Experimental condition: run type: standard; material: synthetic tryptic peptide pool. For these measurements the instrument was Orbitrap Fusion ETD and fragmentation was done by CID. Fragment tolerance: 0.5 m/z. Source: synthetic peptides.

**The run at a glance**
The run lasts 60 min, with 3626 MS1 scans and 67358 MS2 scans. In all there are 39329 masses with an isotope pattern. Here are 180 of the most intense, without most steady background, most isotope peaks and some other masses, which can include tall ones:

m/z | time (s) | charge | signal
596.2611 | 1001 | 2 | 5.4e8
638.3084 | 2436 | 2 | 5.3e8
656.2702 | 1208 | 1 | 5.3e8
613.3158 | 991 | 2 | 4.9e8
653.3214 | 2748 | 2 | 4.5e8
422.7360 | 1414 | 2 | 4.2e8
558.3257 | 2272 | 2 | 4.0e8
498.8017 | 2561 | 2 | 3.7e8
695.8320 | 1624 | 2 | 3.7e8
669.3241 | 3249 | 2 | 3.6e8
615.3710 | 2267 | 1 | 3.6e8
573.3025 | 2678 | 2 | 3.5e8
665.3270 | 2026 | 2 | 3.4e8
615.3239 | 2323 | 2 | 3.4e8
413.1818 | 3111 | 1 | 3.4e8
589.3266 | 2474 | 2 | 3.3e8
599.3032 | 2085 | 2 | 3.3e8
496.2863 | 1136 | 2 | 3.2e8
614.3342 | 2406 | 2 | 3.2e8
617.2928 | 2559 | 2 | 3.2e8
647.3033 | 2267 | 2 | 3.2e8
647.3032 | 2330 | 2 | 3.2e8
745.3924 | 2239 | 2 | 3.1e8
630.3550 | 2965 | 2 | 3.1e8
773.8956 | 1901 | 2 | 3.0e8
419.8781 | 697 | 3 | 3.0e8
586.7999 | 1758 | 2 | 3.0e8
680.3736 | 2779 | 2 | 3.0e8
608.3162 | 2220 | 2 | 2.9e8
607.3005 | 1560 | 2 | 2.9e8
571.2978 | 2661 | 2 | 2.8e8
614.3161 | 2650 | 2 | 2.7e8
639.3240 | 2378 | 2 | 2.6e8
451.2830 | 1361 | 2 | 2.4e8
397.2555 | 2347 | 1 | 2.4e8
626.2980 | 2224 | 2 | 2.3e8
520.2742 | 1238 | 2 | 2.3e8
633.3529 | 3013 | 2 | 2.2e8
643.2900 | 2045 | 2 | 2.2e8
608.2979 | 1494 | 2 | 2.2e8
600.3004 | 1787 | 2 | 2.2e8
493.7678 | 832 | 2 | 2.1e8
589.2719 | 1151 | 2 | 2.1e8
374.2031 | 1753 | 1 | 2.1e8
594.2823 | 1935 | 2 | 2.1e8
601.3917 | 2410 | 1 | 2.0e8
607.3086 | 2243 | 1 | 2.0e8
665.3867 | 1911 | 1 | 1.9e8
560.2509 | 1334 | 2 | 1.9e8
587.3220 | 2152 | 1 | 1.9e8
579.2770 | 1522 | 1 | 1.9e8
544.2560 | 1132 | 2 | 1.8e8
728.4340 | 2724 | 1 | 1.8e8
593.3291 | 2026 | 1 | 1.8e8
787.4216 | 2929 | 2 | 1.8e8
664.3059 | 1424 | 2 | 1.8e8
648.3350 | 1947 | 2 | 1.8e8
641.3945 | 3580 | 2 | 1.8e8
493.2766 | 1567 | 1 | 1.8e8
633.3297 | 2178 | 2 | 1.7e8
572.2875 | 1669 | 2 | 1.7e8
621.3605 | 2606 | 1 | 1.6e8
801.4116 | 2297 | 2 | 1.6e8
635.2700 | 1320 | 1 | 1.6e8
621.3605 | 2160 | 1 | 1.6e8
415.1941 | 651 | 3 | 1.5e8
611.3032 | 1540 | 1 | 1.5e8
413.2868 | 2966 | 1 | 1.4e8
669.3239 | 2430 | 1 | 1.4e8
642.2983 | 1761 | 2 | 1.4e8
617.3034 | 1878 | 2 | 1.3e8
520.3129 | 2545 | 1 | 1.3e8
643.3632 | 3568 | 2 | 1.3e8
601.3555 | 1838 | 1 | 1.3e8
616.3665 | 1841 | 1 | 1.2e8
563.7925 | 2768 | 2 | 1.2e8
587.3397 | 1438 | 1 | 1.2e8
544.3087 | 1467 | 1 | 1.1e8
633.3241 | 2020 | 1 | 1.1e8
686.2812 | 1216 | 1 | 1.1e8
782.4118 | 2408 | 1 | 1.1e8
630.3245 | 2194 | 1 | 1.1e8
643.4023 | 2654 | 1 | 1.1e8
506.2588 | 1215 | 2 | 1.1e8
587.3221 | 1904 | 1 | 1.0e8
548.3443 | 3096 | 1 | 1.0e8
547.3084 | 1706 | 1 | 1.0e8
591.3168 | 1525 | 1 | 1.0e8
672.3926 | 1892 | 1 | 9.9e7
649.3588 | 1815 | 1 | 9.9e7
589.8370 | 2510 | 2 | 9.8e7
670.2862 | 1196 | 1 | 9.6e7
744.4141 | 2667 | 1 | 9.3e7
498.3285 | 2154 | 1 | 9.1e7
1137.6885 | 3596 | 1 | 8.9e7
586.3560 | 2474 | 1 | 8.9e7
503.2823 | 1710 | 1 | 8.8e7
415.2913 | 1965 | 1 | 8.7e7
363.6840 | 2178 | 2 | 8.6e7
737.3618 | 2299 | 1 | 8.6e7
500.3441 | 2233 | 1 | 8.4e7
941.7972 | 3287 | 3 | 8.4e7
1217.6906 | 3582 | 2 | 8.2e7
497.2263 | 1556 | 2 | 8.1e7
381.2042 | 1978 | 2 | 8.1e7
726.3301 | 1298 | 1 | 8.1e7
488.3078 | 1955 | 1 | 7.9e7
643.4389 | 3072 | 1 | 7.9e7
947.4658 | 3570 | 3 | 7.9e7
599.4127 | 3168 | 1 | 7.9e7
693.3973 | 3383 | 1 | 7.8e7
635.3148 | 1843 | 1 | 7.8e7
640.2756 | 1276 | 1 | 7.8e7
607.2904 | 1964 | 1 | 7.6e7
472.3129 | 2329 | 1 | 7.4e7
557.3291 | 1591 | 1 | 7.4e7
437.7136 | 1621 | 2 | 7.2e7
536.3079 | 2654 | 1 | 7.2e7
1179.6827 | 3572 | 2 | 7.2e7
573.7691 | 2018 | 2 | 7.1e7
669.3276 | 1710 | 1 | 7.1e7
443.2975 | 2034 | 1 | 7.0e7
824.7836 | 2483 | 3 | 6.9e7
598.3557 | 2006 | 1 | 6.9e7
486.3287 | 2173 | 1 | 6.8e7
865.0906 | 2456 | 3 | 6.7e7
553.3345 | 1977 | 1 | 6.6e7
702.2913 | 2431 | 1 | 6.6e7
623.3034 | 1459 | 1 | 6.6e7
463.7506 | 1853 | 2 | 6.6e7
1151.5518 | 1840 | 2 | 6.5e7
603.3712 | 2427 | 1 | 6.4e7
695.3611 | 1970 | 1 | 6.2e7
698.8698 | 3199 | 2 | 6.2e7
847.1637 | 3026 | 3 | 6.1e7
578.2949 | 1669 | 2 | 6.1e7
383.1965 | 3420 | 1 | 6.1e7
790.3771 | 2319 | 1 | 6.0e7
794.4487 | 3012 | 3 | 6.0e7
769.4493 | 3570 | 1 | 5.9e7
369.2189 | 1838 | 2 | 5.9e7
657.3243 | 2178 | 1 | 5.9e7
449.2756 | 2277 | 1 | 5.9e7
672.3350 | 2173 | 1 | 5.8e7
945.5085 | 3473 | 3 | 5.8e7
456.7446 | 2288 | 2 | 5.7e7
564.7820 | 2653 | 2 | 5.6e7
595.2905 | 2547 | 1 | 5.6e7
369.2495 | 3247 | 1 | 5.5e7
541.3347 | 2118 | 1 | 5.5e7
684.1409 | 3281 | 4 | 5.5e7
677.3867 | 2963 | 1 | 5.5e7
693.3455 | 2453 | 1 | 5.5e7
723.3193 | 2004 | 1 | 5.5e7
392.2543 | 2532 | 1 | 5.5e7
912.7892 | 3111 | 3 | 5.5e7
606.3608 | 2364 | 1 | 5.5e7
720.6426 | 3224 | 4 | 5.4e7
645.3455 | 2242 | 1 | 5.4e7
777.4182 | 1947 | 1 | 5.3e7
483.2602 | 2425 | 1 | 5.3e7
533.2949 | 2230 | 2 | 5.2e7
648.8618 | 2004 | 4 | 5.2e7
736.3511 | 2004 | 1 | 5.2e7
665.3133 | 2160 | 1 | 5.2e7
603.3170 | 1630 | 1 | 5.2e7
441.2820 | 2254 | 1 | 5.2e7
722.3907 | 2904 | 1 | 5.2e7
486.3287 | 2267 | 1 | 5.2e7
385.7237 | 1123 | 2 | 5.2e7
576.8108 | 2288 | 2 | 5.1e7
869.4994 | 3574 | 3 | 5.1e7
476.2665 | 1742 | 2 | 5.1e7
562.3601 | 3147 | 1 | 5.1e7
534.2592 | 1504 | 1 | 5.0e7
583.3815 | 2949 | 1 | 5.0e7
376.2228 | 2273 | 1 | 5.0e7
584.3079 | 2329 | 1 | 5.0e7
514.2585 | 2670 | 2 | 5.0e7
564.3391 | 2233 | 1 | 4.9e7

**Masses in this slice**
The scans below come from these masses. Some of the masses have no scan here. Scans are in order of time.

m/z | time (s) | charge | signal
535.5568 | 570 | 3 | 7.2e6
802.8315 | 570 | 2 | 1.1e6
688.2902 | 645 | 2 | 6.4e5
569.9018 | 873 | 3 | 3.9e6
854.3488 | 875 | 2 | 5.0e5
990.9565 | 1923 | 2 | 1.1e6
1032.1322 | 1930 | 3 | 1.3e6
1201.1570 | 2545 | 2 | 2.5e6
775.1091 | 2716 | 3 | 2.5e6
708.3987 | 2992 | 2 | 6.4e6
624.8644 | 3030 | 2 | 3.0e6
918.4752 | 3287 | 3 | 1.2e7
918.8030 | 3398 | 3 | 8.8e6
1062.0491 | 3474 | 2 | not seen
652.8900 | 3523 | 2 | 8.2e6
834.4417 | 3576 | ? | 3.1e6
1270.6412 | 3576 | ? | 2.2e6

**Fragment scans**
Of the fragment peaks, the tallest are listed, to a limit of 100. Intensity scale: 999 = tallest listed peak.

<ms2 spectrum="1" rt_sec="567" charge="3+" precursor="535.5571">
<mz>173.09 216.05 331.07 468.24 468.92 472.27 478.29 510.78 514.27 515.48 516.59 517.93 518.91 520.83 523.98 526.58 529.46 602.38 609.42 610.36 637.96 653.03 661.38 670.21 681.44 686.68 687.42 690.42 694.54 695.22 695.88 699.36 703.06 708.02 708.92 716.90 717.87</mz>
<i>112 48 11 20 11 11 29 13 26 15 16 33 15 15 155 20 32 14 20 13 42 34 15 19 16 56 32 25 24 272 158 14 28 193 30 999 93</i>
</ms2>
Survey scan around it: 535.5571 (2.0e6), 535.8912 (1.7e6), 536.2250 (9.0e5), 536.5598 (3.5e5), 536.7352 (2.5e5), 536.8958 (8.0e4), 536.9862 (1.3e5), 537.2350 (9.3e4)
Potential peptides:
#1 SQDSDHPPSHDTQPG, probability 90%
Peak assignments: {"173.09": "y2+", "216.05": "b2+", "468.24": "y9++", "637.96": "y12++", "695.22": "y13++", "708.02": "b13-H2O++", "716.90": "b13++"}

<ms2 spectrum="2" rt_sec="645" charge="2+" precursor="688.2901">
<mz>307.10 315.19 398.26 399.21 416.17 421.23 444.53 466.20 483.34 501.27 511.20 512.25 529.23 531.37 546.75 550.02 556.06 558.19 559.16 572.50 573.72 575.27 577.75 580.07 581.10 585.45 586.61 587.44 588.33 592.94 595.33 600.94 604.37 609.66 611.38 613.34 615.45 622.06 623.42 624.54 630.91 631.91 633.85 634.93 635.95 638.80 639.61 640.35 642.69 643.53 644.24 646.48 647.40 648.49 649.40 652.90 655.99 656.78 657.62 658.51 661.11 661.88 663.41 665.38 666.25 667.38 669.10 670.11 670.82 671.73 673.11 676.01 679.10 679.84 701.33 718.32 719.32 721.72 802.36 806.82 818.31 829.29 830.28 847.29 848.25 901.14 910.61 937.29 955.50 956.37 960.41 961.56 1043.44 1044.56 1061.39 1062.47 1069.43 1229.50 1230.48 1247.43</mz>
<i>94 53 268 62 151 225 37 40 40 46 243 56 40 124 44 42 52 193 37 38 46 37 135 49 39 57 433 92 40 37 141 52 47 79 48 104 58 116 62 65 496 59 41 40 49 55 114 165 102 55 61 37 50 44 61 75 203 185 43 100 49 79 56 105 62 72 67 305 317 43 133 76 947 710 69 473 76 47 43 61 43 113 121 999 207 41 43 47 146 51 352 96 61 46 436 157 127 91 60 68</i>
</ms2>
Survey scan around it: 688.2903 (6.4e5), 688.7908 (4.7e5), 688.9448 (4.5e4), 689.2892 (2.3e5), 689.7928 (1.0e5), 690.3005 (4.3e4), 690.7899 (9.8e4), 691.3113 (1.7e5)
Potential peptides:
#1 DAQTIEC(cam)HNC(cam)K, probability 99%
Peak assignments: {"307.10": "y2+", "315.19": "b3+", "398.26": "b4-H2O+", "416.17": "b4+", "421.23": "y3+", "501.27": "a5+", "511.20": "b5-H2O+", "529.23": "b5+", "531.37": "y8++", "558.19": "y4+", "559.16": "y4+ M+1", "595.33": "y9++", "630.91": "y10++", "640.35": "b6-H2O+", "679.10": "p-H2O++", "701.33": "y5-NH3+", "718.32": "y5+", "719.32": "y5+ M+1", "818.31": "b7+", "829.29": "y6-H2O+", "830.28": "y6-NH3+", "847.29": "y6+", "848.25": "y6+ M+1", "937.29": "b8-H2O+", "955.50": "b8+", "956.37": "b8+ M+1", "960.41": "y7+", "961.56": "y7+ M+1", "1043.44": "y8-H2O+", "1044.56": "y8-H2O+ M+1", "1061.39": "y8+", "1062.47": "y8+ M+1", "1069.43": "b9+", "1229.50": "b10+", "1230.48": "b10+ M+1"}

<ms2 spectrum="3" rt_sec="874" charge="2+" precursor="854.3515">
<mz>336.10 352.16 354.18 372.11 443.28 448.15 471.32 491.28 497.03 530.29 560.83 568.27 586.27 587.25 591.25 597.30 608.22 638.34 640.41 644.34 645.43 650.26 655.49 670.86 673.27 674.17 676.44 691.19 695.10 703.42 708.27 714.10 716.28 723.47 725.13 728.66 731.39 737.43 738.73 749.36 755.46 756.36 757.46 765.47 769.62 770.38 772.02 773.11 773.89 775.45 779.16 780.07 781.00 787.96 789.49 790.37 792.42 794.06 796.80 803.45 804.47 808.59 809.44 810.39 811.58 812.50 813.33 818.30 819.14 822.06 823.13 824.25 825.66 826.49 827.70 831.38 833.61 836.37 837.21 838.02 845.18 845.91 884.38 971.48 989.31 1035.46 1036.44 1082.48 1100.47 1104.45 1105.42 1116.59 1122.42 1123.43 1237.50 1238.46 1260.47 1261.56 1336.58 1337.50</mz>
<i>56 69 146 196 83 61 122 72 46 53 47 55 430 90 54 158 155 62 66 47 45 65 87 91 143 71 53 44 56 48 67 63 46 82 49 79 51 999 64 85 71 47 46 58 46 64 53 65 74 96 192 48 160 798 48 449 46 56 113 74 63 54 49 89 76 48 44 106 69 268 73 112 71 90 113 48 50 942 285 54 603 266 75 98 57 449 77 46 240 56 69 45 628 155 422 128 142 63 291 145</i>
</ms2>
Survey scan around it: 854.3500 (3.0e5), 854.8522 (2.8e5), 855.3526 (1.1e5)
Potential peptides:
#1 FSHVDSPNSEC(cam)KGED, probability 99%
Peak assignments: {"354.18": "b3-H2O+", "372.11": "b3+", "443.28": "a4+", "448.15": "y4+", "471.32": "b4+", "568.27": "b5-H2O+", "586.27": "b5+", "587.25": "b5+ M+1", "591.25": "y5-NH3+", "608.22": "y5+", "673.27": "b6+", "674.17": "b6+ M+1", "723.47": "b13++", "737.43": "y6+ or y13++", "770.38": "b7+", "781.00": "y14++", "787.96": "b14++", "824.25": "y7+", "845.18": "p-H2O++", "884.38": "b8+", "971.48": "b9+", "1035.46": "y9+", "1036.44": "y9+ M+1", "1082.48": "b10-H2O+", "1100.47": "b10+", "1104.45": "y10-H2O+", "1105.42": "y10-NH3+", "1122.42": "y10+", "1123.43": "y10+ M+1", "1237.50": "y11+", "1238.46": "y11+ M+1", "1260.47": "b11+", "1261.56": "b11+ M+1", "1336.58": "y12+", "1337.50": "y12+ M+1"}

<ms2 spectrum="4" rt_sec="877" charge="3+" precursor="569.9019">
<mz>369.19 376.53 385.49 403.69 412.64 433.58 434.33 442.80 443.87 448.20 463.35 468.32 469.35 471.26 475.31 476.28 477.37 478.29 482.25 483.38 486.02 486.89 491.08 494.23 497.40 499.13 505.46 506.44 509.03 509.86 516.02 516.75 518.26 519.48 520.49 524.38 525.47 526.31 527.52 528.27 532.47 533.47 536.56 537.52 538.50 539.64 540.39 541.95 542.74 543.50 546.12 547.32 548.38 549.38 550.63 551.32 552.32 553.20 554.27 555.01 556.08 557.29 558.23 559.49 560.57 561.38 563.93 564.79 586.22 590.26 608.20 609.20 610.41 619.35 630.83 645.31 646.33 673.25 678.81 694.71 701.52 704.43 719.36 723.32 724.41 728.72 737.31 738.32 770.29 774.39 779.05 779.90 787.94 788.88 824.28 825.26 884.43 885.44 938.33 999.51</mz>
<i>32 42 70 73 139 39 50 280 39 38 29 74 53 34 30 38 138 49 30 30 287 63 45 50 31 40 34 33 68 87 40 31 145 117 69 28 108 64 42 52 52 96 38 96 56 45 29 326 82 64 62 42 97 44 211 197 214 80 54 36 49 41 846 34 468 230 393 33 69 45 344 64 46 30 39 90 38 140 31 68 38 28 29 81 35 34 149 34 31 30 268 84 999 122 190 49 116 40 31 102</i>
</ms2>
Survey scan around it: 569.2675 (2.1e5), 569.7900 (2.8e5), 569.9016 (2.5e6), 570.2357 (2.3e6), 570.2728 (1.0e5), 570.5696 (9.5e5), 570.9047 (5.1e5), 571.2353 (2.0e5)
Same neutral mass as scan 3, at another charge and at about the same time. The peaks in common include scan 3's b6+, b7+, b8+, b13++, b14++, y4+, y5+ and y7+.
Potential peptides:
#1 FSHVDSPNSEC(cam)KGED, probability 99%
Peak assignments: {"412.64": "y7++", "442.80": "b8++", "448.20": "y4+", "471.26": "b4+", "477.37": "b9-H2O++", "518.26": "y9++", "541.95": "b10-H2O++", "550.63": "b10++", "558.23": "a5+", "563.93": "p-H2O+++", "586.22": "b5+", "608.20": "y5+", "609.20": "y5+ M+1", "645.31": "a6+", "673.25": "b6+", "723.32": "b13++", "737.31": "y6+ or y13++", "770.29": "b7+", "779.05": "b14-H2O++", "787.94": "b14++", "824.28": "y7+", "825.26": "y7+ M+1", "884.43": "b8+", "885.44": "b8+ M+1", "938.33": "y8+"}

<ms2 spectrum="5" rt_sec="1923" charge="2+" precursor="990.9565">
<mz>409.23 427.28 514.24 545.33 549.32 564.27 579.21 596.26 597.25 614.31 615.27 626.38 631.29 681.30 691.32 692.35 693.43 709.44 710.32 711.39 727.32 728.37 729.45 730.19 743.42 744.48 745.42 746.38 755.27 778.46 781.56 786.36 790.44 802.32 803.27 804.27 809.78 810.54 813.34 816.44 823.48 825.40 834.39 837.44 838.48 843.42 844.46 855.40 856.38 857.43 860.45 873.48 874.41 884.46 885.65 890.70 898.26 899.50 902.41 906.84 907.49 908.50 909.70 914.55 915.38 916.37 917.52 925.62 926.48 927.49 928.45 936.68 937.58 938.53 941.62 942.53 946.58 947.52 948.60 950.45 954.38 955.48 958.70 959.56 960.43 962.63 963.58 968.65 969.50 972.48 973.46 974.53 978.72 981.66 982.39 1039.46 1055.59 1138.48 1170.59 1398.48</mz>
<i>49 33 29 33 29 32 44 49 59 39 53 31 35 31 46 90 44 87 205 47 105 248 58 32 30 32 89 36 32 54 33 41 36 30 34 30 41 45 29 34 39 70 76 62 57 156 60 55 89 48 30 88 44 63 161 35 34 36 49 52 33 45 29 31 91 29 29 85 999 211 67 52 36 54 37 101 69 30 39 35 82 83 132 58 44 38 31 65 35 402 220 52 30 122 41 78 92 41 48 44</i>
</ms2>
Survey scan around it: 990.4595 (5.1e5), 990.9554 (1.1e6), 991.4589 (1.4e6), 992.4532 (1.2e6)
Potential peptides:
#1 NKIEDGSVVLDSC(cam)EVSTE, probability 90%
Peak assignments: {"564.27": "y5+", "709.44": "b13++", "727.32": "b7-NH3+", "744.48": "b7+", "825.40": "b8-H2O+", "843.42": "b8+", "844.46": "b8+ M+1", "914.55": "a9+", "926.48": "y8+", "927.49": "y8+ M+1", "942.53": "b9+", "1039.46": "y9+", "1055.59": "b10+", "1138.48": "y10+", "1170.59": "b11+"}

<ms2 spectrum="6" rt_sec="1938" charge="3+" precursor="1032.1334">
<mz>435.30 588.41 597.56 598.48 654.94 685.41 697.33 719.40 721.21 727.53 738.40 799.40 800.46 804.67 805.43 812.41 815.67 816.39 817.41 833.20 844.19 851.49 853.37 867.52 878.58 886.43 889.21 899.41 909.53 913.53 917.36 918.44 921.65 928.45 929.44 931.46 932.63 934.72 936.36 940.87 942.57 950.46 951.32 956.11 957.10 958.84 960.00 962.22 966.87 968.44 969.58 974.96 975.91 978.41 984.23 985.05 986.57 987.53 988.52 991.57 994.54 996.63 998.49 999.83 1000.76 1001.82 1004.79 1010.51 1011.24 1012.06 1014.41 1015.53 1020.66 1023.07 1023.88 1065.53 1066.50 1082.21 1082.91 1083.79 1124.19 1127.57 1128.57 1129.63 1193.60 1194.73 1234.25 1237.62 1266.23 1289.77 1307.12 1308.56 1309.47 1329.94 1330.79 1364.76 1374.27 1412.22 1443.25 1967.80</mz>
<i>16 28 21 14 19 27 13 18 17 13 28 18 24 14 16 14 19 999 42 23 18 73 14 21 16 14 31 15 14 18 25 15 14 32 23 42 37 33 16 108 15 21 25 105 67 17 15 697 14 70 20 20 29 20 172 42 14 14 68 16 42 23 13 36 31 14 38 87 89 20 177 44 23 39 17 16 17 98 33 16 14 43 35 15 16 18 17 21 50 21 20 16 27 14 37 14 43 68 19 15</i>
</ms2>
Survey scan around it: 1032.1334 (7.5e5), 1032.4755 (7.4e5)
Potential peptides:
#1 LPHSEGYM(ox)PVPN(deam)FNSVDQHENSYYPR, probability 45%
#2 LPHSEGYM(ox)PVPNFN(deam)SVDQHENSYYPR, probability 30%
#3 LPHSEGYM(ox)PVPNFNSVDQ(deam)HENSYYPR, probability 5%
Peak assignments (top candidate): {"685.41": "y5+", "928.45": "y7+", "929.44": "y7+ M+1", "931.46": "b8+", "951.32": "b17++", "956.11": "y24-H2O+++", "962.22": "y24+++", "984.23": "y16++", "994.54": "y25+++", "1010.51": "b9-H2O+", "1082.21": "y18++", "1127.57": "b10+", "1128.57": "b10+ M+1", "1237.62": "y20++", "1266.23": "y21++", "1374.27": "y23++", "1412.22": "b24++"}

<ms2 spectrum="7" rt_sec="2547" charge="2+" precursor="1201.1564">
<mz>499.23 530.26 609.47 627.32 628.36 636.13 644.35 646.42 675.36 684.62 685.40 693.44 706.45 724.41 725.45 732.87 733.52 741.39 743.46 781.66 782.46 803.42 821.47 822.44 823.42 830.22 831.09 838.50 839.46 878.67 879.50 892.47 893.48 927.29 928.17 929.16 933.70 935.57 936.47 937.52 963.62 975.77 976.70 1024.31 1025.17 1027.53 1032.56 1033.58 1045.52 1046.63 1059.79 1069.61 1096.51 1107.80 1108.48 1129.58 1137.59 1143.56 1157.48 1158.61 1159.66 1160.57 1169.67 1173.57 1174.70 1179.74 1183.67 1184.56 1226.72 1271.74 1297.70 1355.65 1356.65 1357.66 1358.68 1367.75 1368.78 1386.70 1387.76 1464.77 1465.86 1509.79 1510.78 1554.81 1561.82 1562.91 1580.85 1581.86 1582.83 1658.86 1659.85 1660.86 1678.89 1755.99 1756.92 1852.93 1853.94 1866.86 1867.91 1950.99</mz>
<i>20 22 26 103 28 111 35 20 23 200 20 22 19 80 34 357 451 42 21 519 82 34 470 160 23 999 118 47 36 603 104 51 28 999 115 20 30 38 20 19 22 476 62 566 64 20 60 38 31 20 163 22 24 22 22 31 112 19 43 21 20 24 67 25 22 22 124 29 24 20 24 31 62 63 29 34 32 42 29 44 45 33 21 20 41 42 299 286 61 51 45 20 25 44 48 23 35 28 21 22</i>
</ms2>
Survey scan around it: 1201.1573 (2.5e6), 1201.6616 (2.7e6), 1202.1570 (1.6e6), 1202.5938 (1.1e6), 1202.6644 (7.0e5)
Potential peptides:
#1 WPAPPPPPPPPPPLAAPPPPGASAK, probability 99%
Peak assignments: {"530.26": "y6+", "627.32": "y7+", "636.13": "y14++", "646.42": "b6+", "684.62": "y15++", "706.45": "y8-H2O+", "724.41": "y8+", "732.87": "y16++", "743.46": "b7+", "781.66": "y17++", "803.42": "y9-H2O+", "821.47": "y9+", "830.22": "y18++", "878.67": "y19++", "892.47": "y10+", "893.48": "y10+ M+1", "927.29": "y20++", "963.62": "y11+", "975.77": "y21++", "1024.31": "y22++", "1059.79": "y23++", "1173.57": "y13+", "1174.70": "y13+ M+1", "1297.70": "a13+", "1367.75": "y15+", "1368.78": "y15+ M+1", "1464.77": "y16+", "1465.86": "y16+ M+1", "1509.79": "b15+", "1510.78": "b15+ M+1", "1561.82": "y17+", "1580.85": "b16+", "1581.86": "b16+ M+1", "1658.86": "y18+", "1755.99": "y19+", "1852.93": "y20+", "1853.94": "b19-H2O+", "1950.99": "b20-H2O+"}

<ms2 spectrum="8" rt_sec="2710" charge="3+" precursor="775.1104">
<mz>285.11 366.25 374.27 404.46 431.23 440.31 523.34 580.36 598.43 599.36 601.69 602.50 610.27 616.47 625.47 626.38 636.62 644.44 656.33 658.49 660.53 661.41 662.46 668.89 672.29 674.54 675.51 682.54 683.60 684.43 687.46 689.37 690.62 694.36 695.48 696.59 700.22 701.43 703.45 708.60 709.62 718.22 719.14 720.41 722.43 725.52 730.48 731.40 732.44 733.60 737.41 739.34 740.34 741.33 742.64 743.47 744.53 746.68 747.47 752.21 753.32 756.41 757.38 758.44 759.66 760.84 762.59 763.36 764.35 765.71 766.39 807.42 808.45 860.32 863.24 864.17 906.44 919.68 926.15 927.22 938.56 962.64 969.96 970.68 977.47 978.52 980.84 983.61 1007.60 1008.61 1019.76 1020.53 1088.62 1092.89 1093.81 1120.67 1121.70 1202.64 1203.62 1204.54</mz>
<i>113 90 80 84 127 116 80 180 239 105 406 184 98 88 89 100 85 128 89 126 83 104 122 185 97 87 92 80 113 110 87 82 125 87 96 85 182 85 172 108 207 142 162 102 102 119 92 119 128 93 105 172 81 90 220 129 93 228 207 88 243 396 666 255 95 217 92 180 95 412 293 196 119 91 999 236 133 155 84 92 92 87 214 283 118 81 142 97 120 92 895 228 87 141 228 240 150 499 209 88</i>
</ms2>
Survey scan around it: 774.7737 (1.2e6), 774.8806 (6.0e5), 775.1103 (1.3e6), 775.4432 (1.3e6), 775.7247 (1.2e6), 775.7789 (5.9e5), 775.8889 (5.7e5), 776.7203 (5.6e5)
Potential peptides:
#1 KRYSPSLKSRLTITKDTSKN, probability 75%
Peak assignments: {"285.11": "b2+", "374.27": "y10+++", "431.23": "y4-H2O+ or b3-NH3+", "682.54": "y12++", "709.62": "b12++", "746.68": "y13++", "757.38": "b13-H2O++ or b13-NH3++", "765.71": "b13++", "906.44": "y8+", "1007.60": "y9+", "1008.61": "y9+ M+1", "1019.76": "y18++", "1120.67": "y10+", "1121.70": "y10+ M+1"}

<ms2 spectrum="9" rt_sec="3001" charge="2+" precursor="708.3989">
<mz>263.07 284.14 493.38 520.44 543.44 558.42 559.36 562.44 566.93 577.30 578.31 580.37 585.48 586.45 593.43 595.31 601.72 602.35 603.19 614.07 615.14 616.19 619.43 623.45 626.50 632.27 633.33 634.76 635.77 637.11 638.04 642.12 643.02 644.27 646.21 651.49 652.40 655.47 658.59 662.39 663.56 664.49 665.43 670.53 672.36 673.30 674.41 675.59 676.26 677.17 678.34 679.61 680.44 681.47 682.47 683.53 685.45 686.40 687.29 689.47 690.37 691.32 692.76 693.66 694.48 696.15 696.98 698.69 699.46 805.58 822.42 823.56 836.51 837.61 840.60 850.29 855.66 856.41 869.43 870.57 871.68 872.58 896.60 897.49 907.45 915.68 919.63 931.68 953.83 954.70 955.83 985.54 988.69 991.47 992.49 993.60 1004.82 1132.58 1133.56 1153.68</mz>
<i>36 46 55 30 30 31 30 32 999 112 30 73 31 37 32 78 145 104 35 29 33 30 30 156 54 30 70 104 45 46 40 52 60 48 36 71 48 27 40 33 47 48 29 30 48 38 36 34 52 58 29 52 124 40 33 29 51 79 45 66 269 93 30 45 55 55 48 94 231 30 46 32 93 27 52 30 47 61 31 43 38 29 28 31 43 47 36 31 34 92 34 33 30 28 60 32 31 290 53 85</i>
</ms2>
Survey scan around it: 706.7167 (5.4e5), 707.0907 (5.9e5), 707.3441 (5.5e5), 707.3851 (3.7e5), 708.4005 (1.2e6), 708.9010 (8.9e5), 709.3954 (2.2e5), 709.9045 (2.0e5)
Potential peptides:
#1 GIIPQAPLHLLDE, probability 98%
Peak assignments: {"263.07": "y2+", "284.14": "b3+", "566.93": "y10++", "577.30": "b11++", "580.37": "b6+", "623.45": "y11++", "634.76": "b12++", "699.46": "p-H2O++", "836.51": "y7+", "837.61": "y7+ M+1", "907.45": "y8+", "1132.58": "y10+", "1133.56": "y10+ M+1", "1153.68": "b11+"}

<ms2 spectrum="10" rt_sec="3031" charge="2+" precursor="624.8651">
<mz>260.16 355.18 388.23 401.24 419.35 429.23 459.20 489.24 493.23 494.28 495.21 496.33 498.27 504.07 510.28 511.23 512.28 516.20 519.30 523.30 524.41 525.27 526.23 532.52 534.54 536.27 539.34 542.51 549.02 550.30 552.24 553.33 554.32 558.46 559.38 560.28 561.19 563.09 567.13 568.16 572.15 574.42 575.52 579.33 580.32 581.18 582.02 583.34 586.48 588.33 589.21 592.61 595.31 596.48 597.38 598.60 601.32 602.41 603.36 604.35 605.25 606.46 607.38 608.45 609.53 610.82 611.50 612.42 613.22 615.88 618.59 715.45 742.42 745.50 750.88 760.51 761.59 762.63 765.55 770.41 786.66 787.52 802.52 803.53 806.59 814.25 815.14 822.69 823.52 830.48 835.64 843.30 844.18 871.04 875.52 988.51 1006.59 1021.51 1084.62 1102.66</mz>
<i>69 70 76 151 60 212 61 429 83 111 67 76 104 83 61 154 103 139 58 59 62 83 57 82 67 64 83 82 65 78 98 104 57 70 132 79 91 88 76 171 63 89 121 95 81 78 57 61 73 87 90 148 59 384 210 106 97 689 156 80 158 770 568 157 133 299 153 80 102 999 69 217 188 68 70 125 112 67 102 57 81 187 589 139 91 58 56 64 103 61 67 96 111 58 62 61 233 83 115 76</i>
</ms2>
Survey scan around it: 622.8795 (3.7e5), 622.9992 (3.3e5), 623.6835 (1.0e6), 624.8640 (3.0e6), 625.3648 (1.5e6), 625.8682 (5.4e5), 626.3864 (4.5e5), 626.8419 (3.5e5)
Potential peptides:
#1 ELGFSILTQLK, probability 99%
Peak assignments: {"260.16": "y2+", "388.23": "y3+", "429.23": "b4-H2O+", "489.24": "y4+", "516.20": "b5-H2O+", "602.41": "y5+", "603.36": "y5+ M+1", "615.88": "p-H2O++", "715.45": "y6+", "742.42": "b7-H2O+", "760.51": "b7+", "802.52": "y7+", "803.53": "y7+ M+1", "988.51": "y9-H2O+", "1006.59": "y9+", "1084.62": "b10-H2O+"}

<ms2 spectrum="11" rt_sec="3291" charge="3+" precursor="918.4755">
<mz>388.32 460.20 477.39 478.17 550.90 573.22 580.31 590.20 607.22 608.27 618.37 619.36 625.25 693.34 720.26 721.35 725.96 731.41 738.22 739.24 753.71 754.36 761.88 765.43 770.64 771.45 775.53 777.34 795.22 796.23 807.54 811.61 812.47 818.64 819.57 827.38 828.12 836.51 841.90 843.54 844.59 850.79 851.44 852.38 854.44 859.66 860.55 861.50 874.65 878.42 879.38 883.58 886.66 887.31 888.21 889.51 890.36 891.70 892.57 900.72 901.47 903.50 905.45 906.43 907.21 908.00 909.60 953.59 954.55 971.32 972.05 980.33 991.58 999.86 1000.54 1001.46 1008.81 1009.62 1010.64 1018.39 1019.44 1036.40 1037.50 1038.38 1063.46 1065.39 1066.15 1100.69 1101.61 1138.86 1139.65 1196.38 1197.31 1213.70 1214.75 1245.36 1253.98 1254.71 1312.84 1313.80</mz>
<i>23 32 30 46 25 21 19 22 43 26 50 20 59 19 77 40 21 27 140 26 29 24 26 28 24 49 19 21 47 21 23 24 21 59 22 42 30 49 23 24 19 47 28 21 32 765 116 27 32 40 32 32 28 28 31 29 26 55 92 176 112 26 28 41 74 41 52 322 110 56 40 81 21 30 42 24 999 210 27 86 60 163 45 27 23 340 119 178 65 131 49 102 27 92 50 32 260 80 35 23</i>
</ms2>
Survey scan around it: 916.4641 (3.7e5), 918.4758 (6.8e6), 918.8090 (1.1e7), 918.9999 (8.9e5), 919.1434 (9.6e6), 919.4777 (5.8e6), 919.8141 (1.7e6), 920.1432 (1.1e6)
Potential peptides:
#1 SC(cam)DDFLGQLPNGHVLFPLNLQLGAK, probability 99%
Peak assignments: {"388.32": "y4+", "478.17": "b4+", "625.25": "b5+", "720.26": "b6-H2O+", "738.22": "b6+", "739.24": "b6+ M+1", "795.22": "b7+", "796.23": "b7+ M+1", "827.38": "b15++", "859.66": "y16++", "900.72": "b16++", "953.59": "y9+", "954.55": "y9+ M+1", "980.33": "y18++", "1008.81": "y19++", "1018.39": "b9-H2O+", "1036.40": "b9+", "1037.50": "b9+ M+1", "1065.39": "y20++", "1100.69": "y10+", "1101.61": "y10+ M+1", "1138.86": "y21++", "1196.38": "y22++", "1213.70": "y11+", "1214.75": "y11+ M+1", "1253.98": "y23++", "1312.84": "y12+", "1313.80": "y12+ M+1"}

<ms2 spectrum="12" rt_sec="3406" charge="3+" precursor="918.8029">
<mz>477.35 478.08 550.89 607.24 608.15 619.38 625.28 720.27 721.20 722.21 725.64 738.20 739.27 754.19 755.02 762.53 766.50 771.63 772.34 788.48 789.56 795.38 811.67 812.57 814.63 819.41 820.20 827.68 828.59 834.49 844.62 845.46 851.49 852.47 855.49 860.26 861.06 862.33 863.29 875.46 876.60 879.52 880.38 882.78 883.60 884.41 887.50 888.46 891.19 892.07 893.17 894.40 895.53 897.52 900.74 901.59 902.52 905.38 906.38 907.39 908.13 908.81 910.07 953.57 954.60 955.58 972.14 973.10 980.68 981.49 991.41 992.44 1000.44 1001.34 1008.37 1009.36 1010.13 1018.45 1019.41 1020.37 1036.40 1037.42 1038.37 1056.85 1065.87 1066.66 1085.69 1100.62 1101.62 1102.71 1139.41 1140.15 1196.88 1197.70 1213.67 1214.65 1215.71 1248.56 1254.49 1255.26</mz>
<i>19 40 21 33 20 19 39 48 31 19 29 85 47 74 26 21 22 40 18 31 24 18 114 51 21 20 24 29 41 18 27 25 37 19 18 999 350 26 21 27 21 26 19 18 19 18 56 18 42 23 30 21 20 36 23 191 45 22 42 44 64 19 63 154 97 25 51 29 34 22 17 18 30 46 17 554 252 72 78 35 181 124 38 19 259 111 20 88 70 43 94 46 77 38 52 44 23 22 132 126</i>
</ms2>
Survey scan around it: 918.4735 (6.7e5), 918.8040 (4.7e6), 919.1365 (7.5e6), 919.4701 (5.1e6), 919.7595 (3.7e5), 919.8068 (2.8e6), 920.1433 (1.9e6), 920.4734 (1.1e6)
Relative to scan 11, this peptide measures about 0.98 Da heavier. Shared peaks include scan 11's b4+, b5+, b6+, b9+, y9+, y10+, y11+ and y20++.
Potential peptides:
#1 SC(cam)DDFLGQLPN(deam)GHVLFPLNLQLGAK, probability 95%
Peak assignments: {"478.08": "b4+", "625.28": "b5+", "738.20": "b6+", "739.27": "b6+ M+1", "811.67": "y15++", "860.26": "y16++", "901.59": "b16++", "953.57": "y9+", "954.60": "y9+ M+1", "1009.36": "y19++", "1036.40": "b9+", "1037.42": "b9+ M+1", "1065.87": "y20++", "1100.62": "y10+", "1101.62": "y10+ M+1", "1139.41": "y21++", "1213.67": "y11+", "1214.65": "y11+ M+1", "1248.56": "b11+", "1254.49": "y23++"}

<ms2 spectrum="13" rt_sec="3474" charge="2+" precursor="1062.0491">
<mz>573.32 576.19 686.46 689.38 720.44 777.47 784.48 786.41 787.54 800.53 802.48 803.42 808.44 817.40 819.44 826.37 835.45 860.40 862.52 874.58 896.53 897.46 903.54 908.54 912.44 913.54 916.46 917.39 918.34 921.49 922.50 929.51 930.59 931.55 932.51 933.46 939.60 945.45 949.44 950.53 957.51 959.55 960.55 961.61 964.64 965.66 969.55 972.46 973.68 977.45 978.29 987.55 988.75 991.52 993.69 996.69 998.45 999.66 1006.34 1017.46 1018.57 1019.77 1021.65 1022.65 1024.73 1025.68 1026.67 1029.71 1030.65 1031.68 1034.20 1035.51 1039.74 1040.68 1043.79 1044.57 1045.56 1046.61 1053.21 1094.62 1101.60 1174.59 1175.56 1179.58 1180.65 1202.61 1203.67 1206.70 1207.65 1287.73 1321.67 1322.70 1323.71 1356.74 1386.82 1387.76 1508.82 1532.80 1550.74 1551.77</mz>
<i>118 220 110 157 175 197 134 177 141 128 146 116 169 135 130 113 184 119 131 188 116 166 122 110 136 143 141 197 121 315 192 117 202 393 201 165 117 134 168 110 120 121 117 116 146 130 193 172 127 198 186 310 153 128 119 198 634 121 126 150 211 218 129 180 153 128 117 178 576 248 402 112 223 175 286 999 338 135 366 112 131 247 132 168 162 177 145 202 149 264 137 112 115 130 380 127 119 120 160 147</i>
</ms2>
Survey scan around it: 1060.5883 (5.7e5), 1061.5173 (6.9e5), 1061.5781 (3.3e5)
Potential peptides:
#1 ETVHDLLLTALDGGDPVLSGT, probability 99%
Peak assignments: {"573.32": "y6+", "802.48": "y9+", "808.44": "b7+", "903.54": "b8-H2O+", "917.39": "y10+", "918.34": "y10+ M+1", "921.49": "b8+", "922.50": "b8+ M+1", "1022.65": "b9+", "1030.65": "y11+", "1031.68": "y11+ M+1", "1053.21": "p-H2O++", "1101.60": "y12+", "1202.61": "y13+", "1203.67": "y13+ M+1", "1206.70": "b11+", "1207.65": "b11+ M+1", "1321.67": "b12+", "1322.70": "b12+ M+1", "1532.80": "b15-H2O+", "1550.74": "b15+", "1551.77": "b15+ M+1"}

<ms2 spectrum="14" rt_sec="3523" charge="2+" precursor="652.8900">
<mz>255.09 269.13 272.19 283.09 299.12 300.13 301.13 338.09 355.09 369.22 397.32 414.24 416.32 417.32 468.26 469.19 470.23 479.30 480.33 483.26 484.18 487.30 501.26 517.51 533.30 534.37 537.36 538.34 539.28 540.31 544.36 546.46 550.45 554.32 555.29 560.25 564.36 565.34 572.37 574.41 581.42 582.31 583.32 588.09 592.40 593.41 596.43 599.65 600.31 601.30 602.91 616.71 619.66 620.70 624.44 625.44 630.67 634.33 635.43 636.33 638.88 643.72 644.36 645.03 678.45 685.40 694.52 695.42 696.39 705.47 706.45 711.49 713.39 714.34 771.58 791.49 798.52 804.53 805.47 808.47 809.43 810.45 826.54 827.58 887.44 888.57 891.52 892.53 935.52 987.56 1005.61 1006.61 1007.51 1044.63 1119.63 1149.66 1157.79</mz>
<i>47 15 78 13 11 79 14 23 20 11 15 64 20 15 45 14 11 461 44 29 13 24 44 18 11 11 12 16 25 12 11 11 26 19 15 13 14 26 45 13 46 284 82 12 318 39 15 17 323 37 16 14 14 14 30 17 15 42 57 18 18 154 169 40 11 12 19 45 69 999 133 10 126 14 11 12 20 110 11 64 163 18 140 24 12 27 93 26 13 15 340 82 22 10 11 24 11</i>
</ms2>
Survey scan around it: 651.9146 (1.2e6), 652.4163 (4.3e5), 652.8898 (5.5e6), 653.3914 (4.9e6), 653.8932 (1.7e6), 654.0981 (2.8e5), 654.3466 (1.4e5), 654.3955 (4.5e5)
Potential peptides:
#1 WLNSVLLPLLH, probability 99%
Peak assignments: {"272.19": "a2+", "300.13": "b2+", "414.24": "b3+", "479.30": "y4+", "480.33": "y4+ M+1", "483.26": "b4-H2O+", "501.26": "b4+", "572.37": "a5+", "582.31": "b5-H2O+", "592.40": "y5+", "593.41": "y5+ M+1", "600.31": "b5+", "601.30": "b5+ M+1", "643.72": "p-H2O++", "695.42": "b6-H2O+", "696.39": "b6-NH3+", "705.47": "y6+", "706.45": "y6+ M+1", "713.39": "b6+", "714.34": "b6+ M+1", "804.53": "y7+", "805.47": "y7+ M+1", "808.47": "b7-H2O+", "809.43": "b7-NH3+", "810.45": "b7-NH3+ M+1", "826.54": "b7+", "827.58": "b7+ M+1", "891.52": "y8+", "892.53": "y8+ M+1", "1005.61": "y9+", "1006.61": "y9+ M+1", "1149.66": "b10+"}

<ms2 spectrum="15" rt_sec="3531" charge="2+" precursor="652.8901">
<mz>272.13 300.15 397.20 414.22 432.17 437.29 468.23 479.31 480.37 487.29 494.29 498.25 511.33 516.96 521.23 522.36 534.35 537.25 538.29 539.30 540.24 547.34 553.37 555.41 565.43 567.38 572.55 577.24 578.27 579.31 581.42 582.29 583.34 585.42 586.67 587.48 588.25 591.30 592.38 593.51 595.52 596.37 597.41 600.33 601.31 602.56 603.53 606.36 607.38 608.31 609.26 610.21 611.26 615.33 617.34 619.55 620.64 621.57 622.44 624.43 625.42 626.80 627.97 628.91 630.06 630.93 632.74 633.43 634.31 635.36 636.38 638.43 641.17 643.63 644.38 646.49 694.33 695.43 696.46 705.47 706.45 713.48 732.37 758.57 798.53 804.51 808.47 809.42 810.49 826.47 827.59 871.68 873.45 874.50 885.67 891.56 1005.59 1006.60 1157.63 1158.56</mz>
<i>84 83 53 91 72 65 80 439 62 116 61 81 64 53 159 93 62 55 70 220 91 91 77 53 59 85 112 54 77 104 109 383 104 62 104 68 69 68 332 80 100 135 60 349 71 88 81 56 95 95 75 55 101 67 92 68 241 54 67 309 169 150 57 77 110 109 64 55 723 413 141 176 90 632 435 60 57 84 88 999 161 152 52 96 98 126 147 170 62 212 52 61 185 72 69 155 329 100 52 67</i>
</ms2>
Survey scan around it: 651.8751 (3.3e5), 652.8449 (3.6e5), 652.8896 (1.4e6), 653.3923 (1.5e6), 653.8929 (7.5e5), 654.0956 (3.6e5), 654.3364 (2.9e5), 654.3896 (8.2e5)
The same precursor as scan 14 and at about the same time. The peaks in common include scan 14's b6+, b7+, y4+, y5+, y6+, y7+, y8+ and y9+.
Potential peptides:
#1 WLNSVLLPLLH, probability 99%
Peak assignments: {"272.13": "a2+", "300.15": "b2+", "397.20": "b3-NH3+", "414.22": "b3+", "479.31": "y4+", "480.37": "y4+ M+1", "582.29": "b5-H2O+", "592.38": "y5+", "593.51": "y5+ M+1", "600.33": "b5+", "601.31": "b5+ M+1", "643.63": "p-H2O++", "695.43": "b6-H2O+", "696.46": "b6-NH3+", "705.47": "y6+", "706.45": "y6+ M+1", "713.48": "b6+", "798.53": "a7+", "804.51": "y7+", "808.47": "b7-H2O+", "809.42": "b7-NH3+", "810.49": "b7-NH3+ M+1", "826.47": "b7+", "827.59": "b7+ M+1", "891.56": "y8+", "1005.59": "y9+", "1006.60": "y9+ M+1"}

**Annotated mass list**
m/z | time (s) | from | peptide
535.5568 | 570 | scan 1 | SQDSDHPPSHDTQPG
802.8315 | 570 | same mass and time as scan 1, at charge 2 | SQDSDHPPSHDTQPG
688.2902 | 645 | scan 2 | DAQTIEC(cam)HNC(cam)K
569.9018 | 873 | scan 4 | FSHVDSPNSEC(cam)KGED
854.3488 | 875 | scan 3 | FSHVDSPNSEC(cam)KGED
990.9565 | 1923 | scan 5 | NKIEDGSVVLDSC(cam)EVSTE
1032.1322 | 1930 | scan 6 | LPHSEGYM(ox)PVPN(deam)FNSVDQHENSYYPR (only a guess)
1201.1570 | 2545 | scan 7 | WPAPPPPPPPPPPLAAPPPPGASAK
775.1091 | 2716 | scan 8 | KRYSPSLKSRLTITKDTSKN (uncertain)
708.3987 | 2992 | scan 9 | GIIPQAPLHLLDE
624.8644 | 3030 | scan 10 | ELGFSILTQLK
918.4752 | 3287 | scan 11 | SC(cam)DDFLGQLPNGHVLFPLNLQLGAK
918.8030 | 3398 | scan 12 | SC(cam)DDFLGQLPN(deam)GHVLFPLNLQLGAK
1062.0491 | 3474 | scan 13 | ETVHDLLLTALDGGDPVLSGT
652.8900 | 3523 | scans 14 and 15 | WLNSVLLPLLH
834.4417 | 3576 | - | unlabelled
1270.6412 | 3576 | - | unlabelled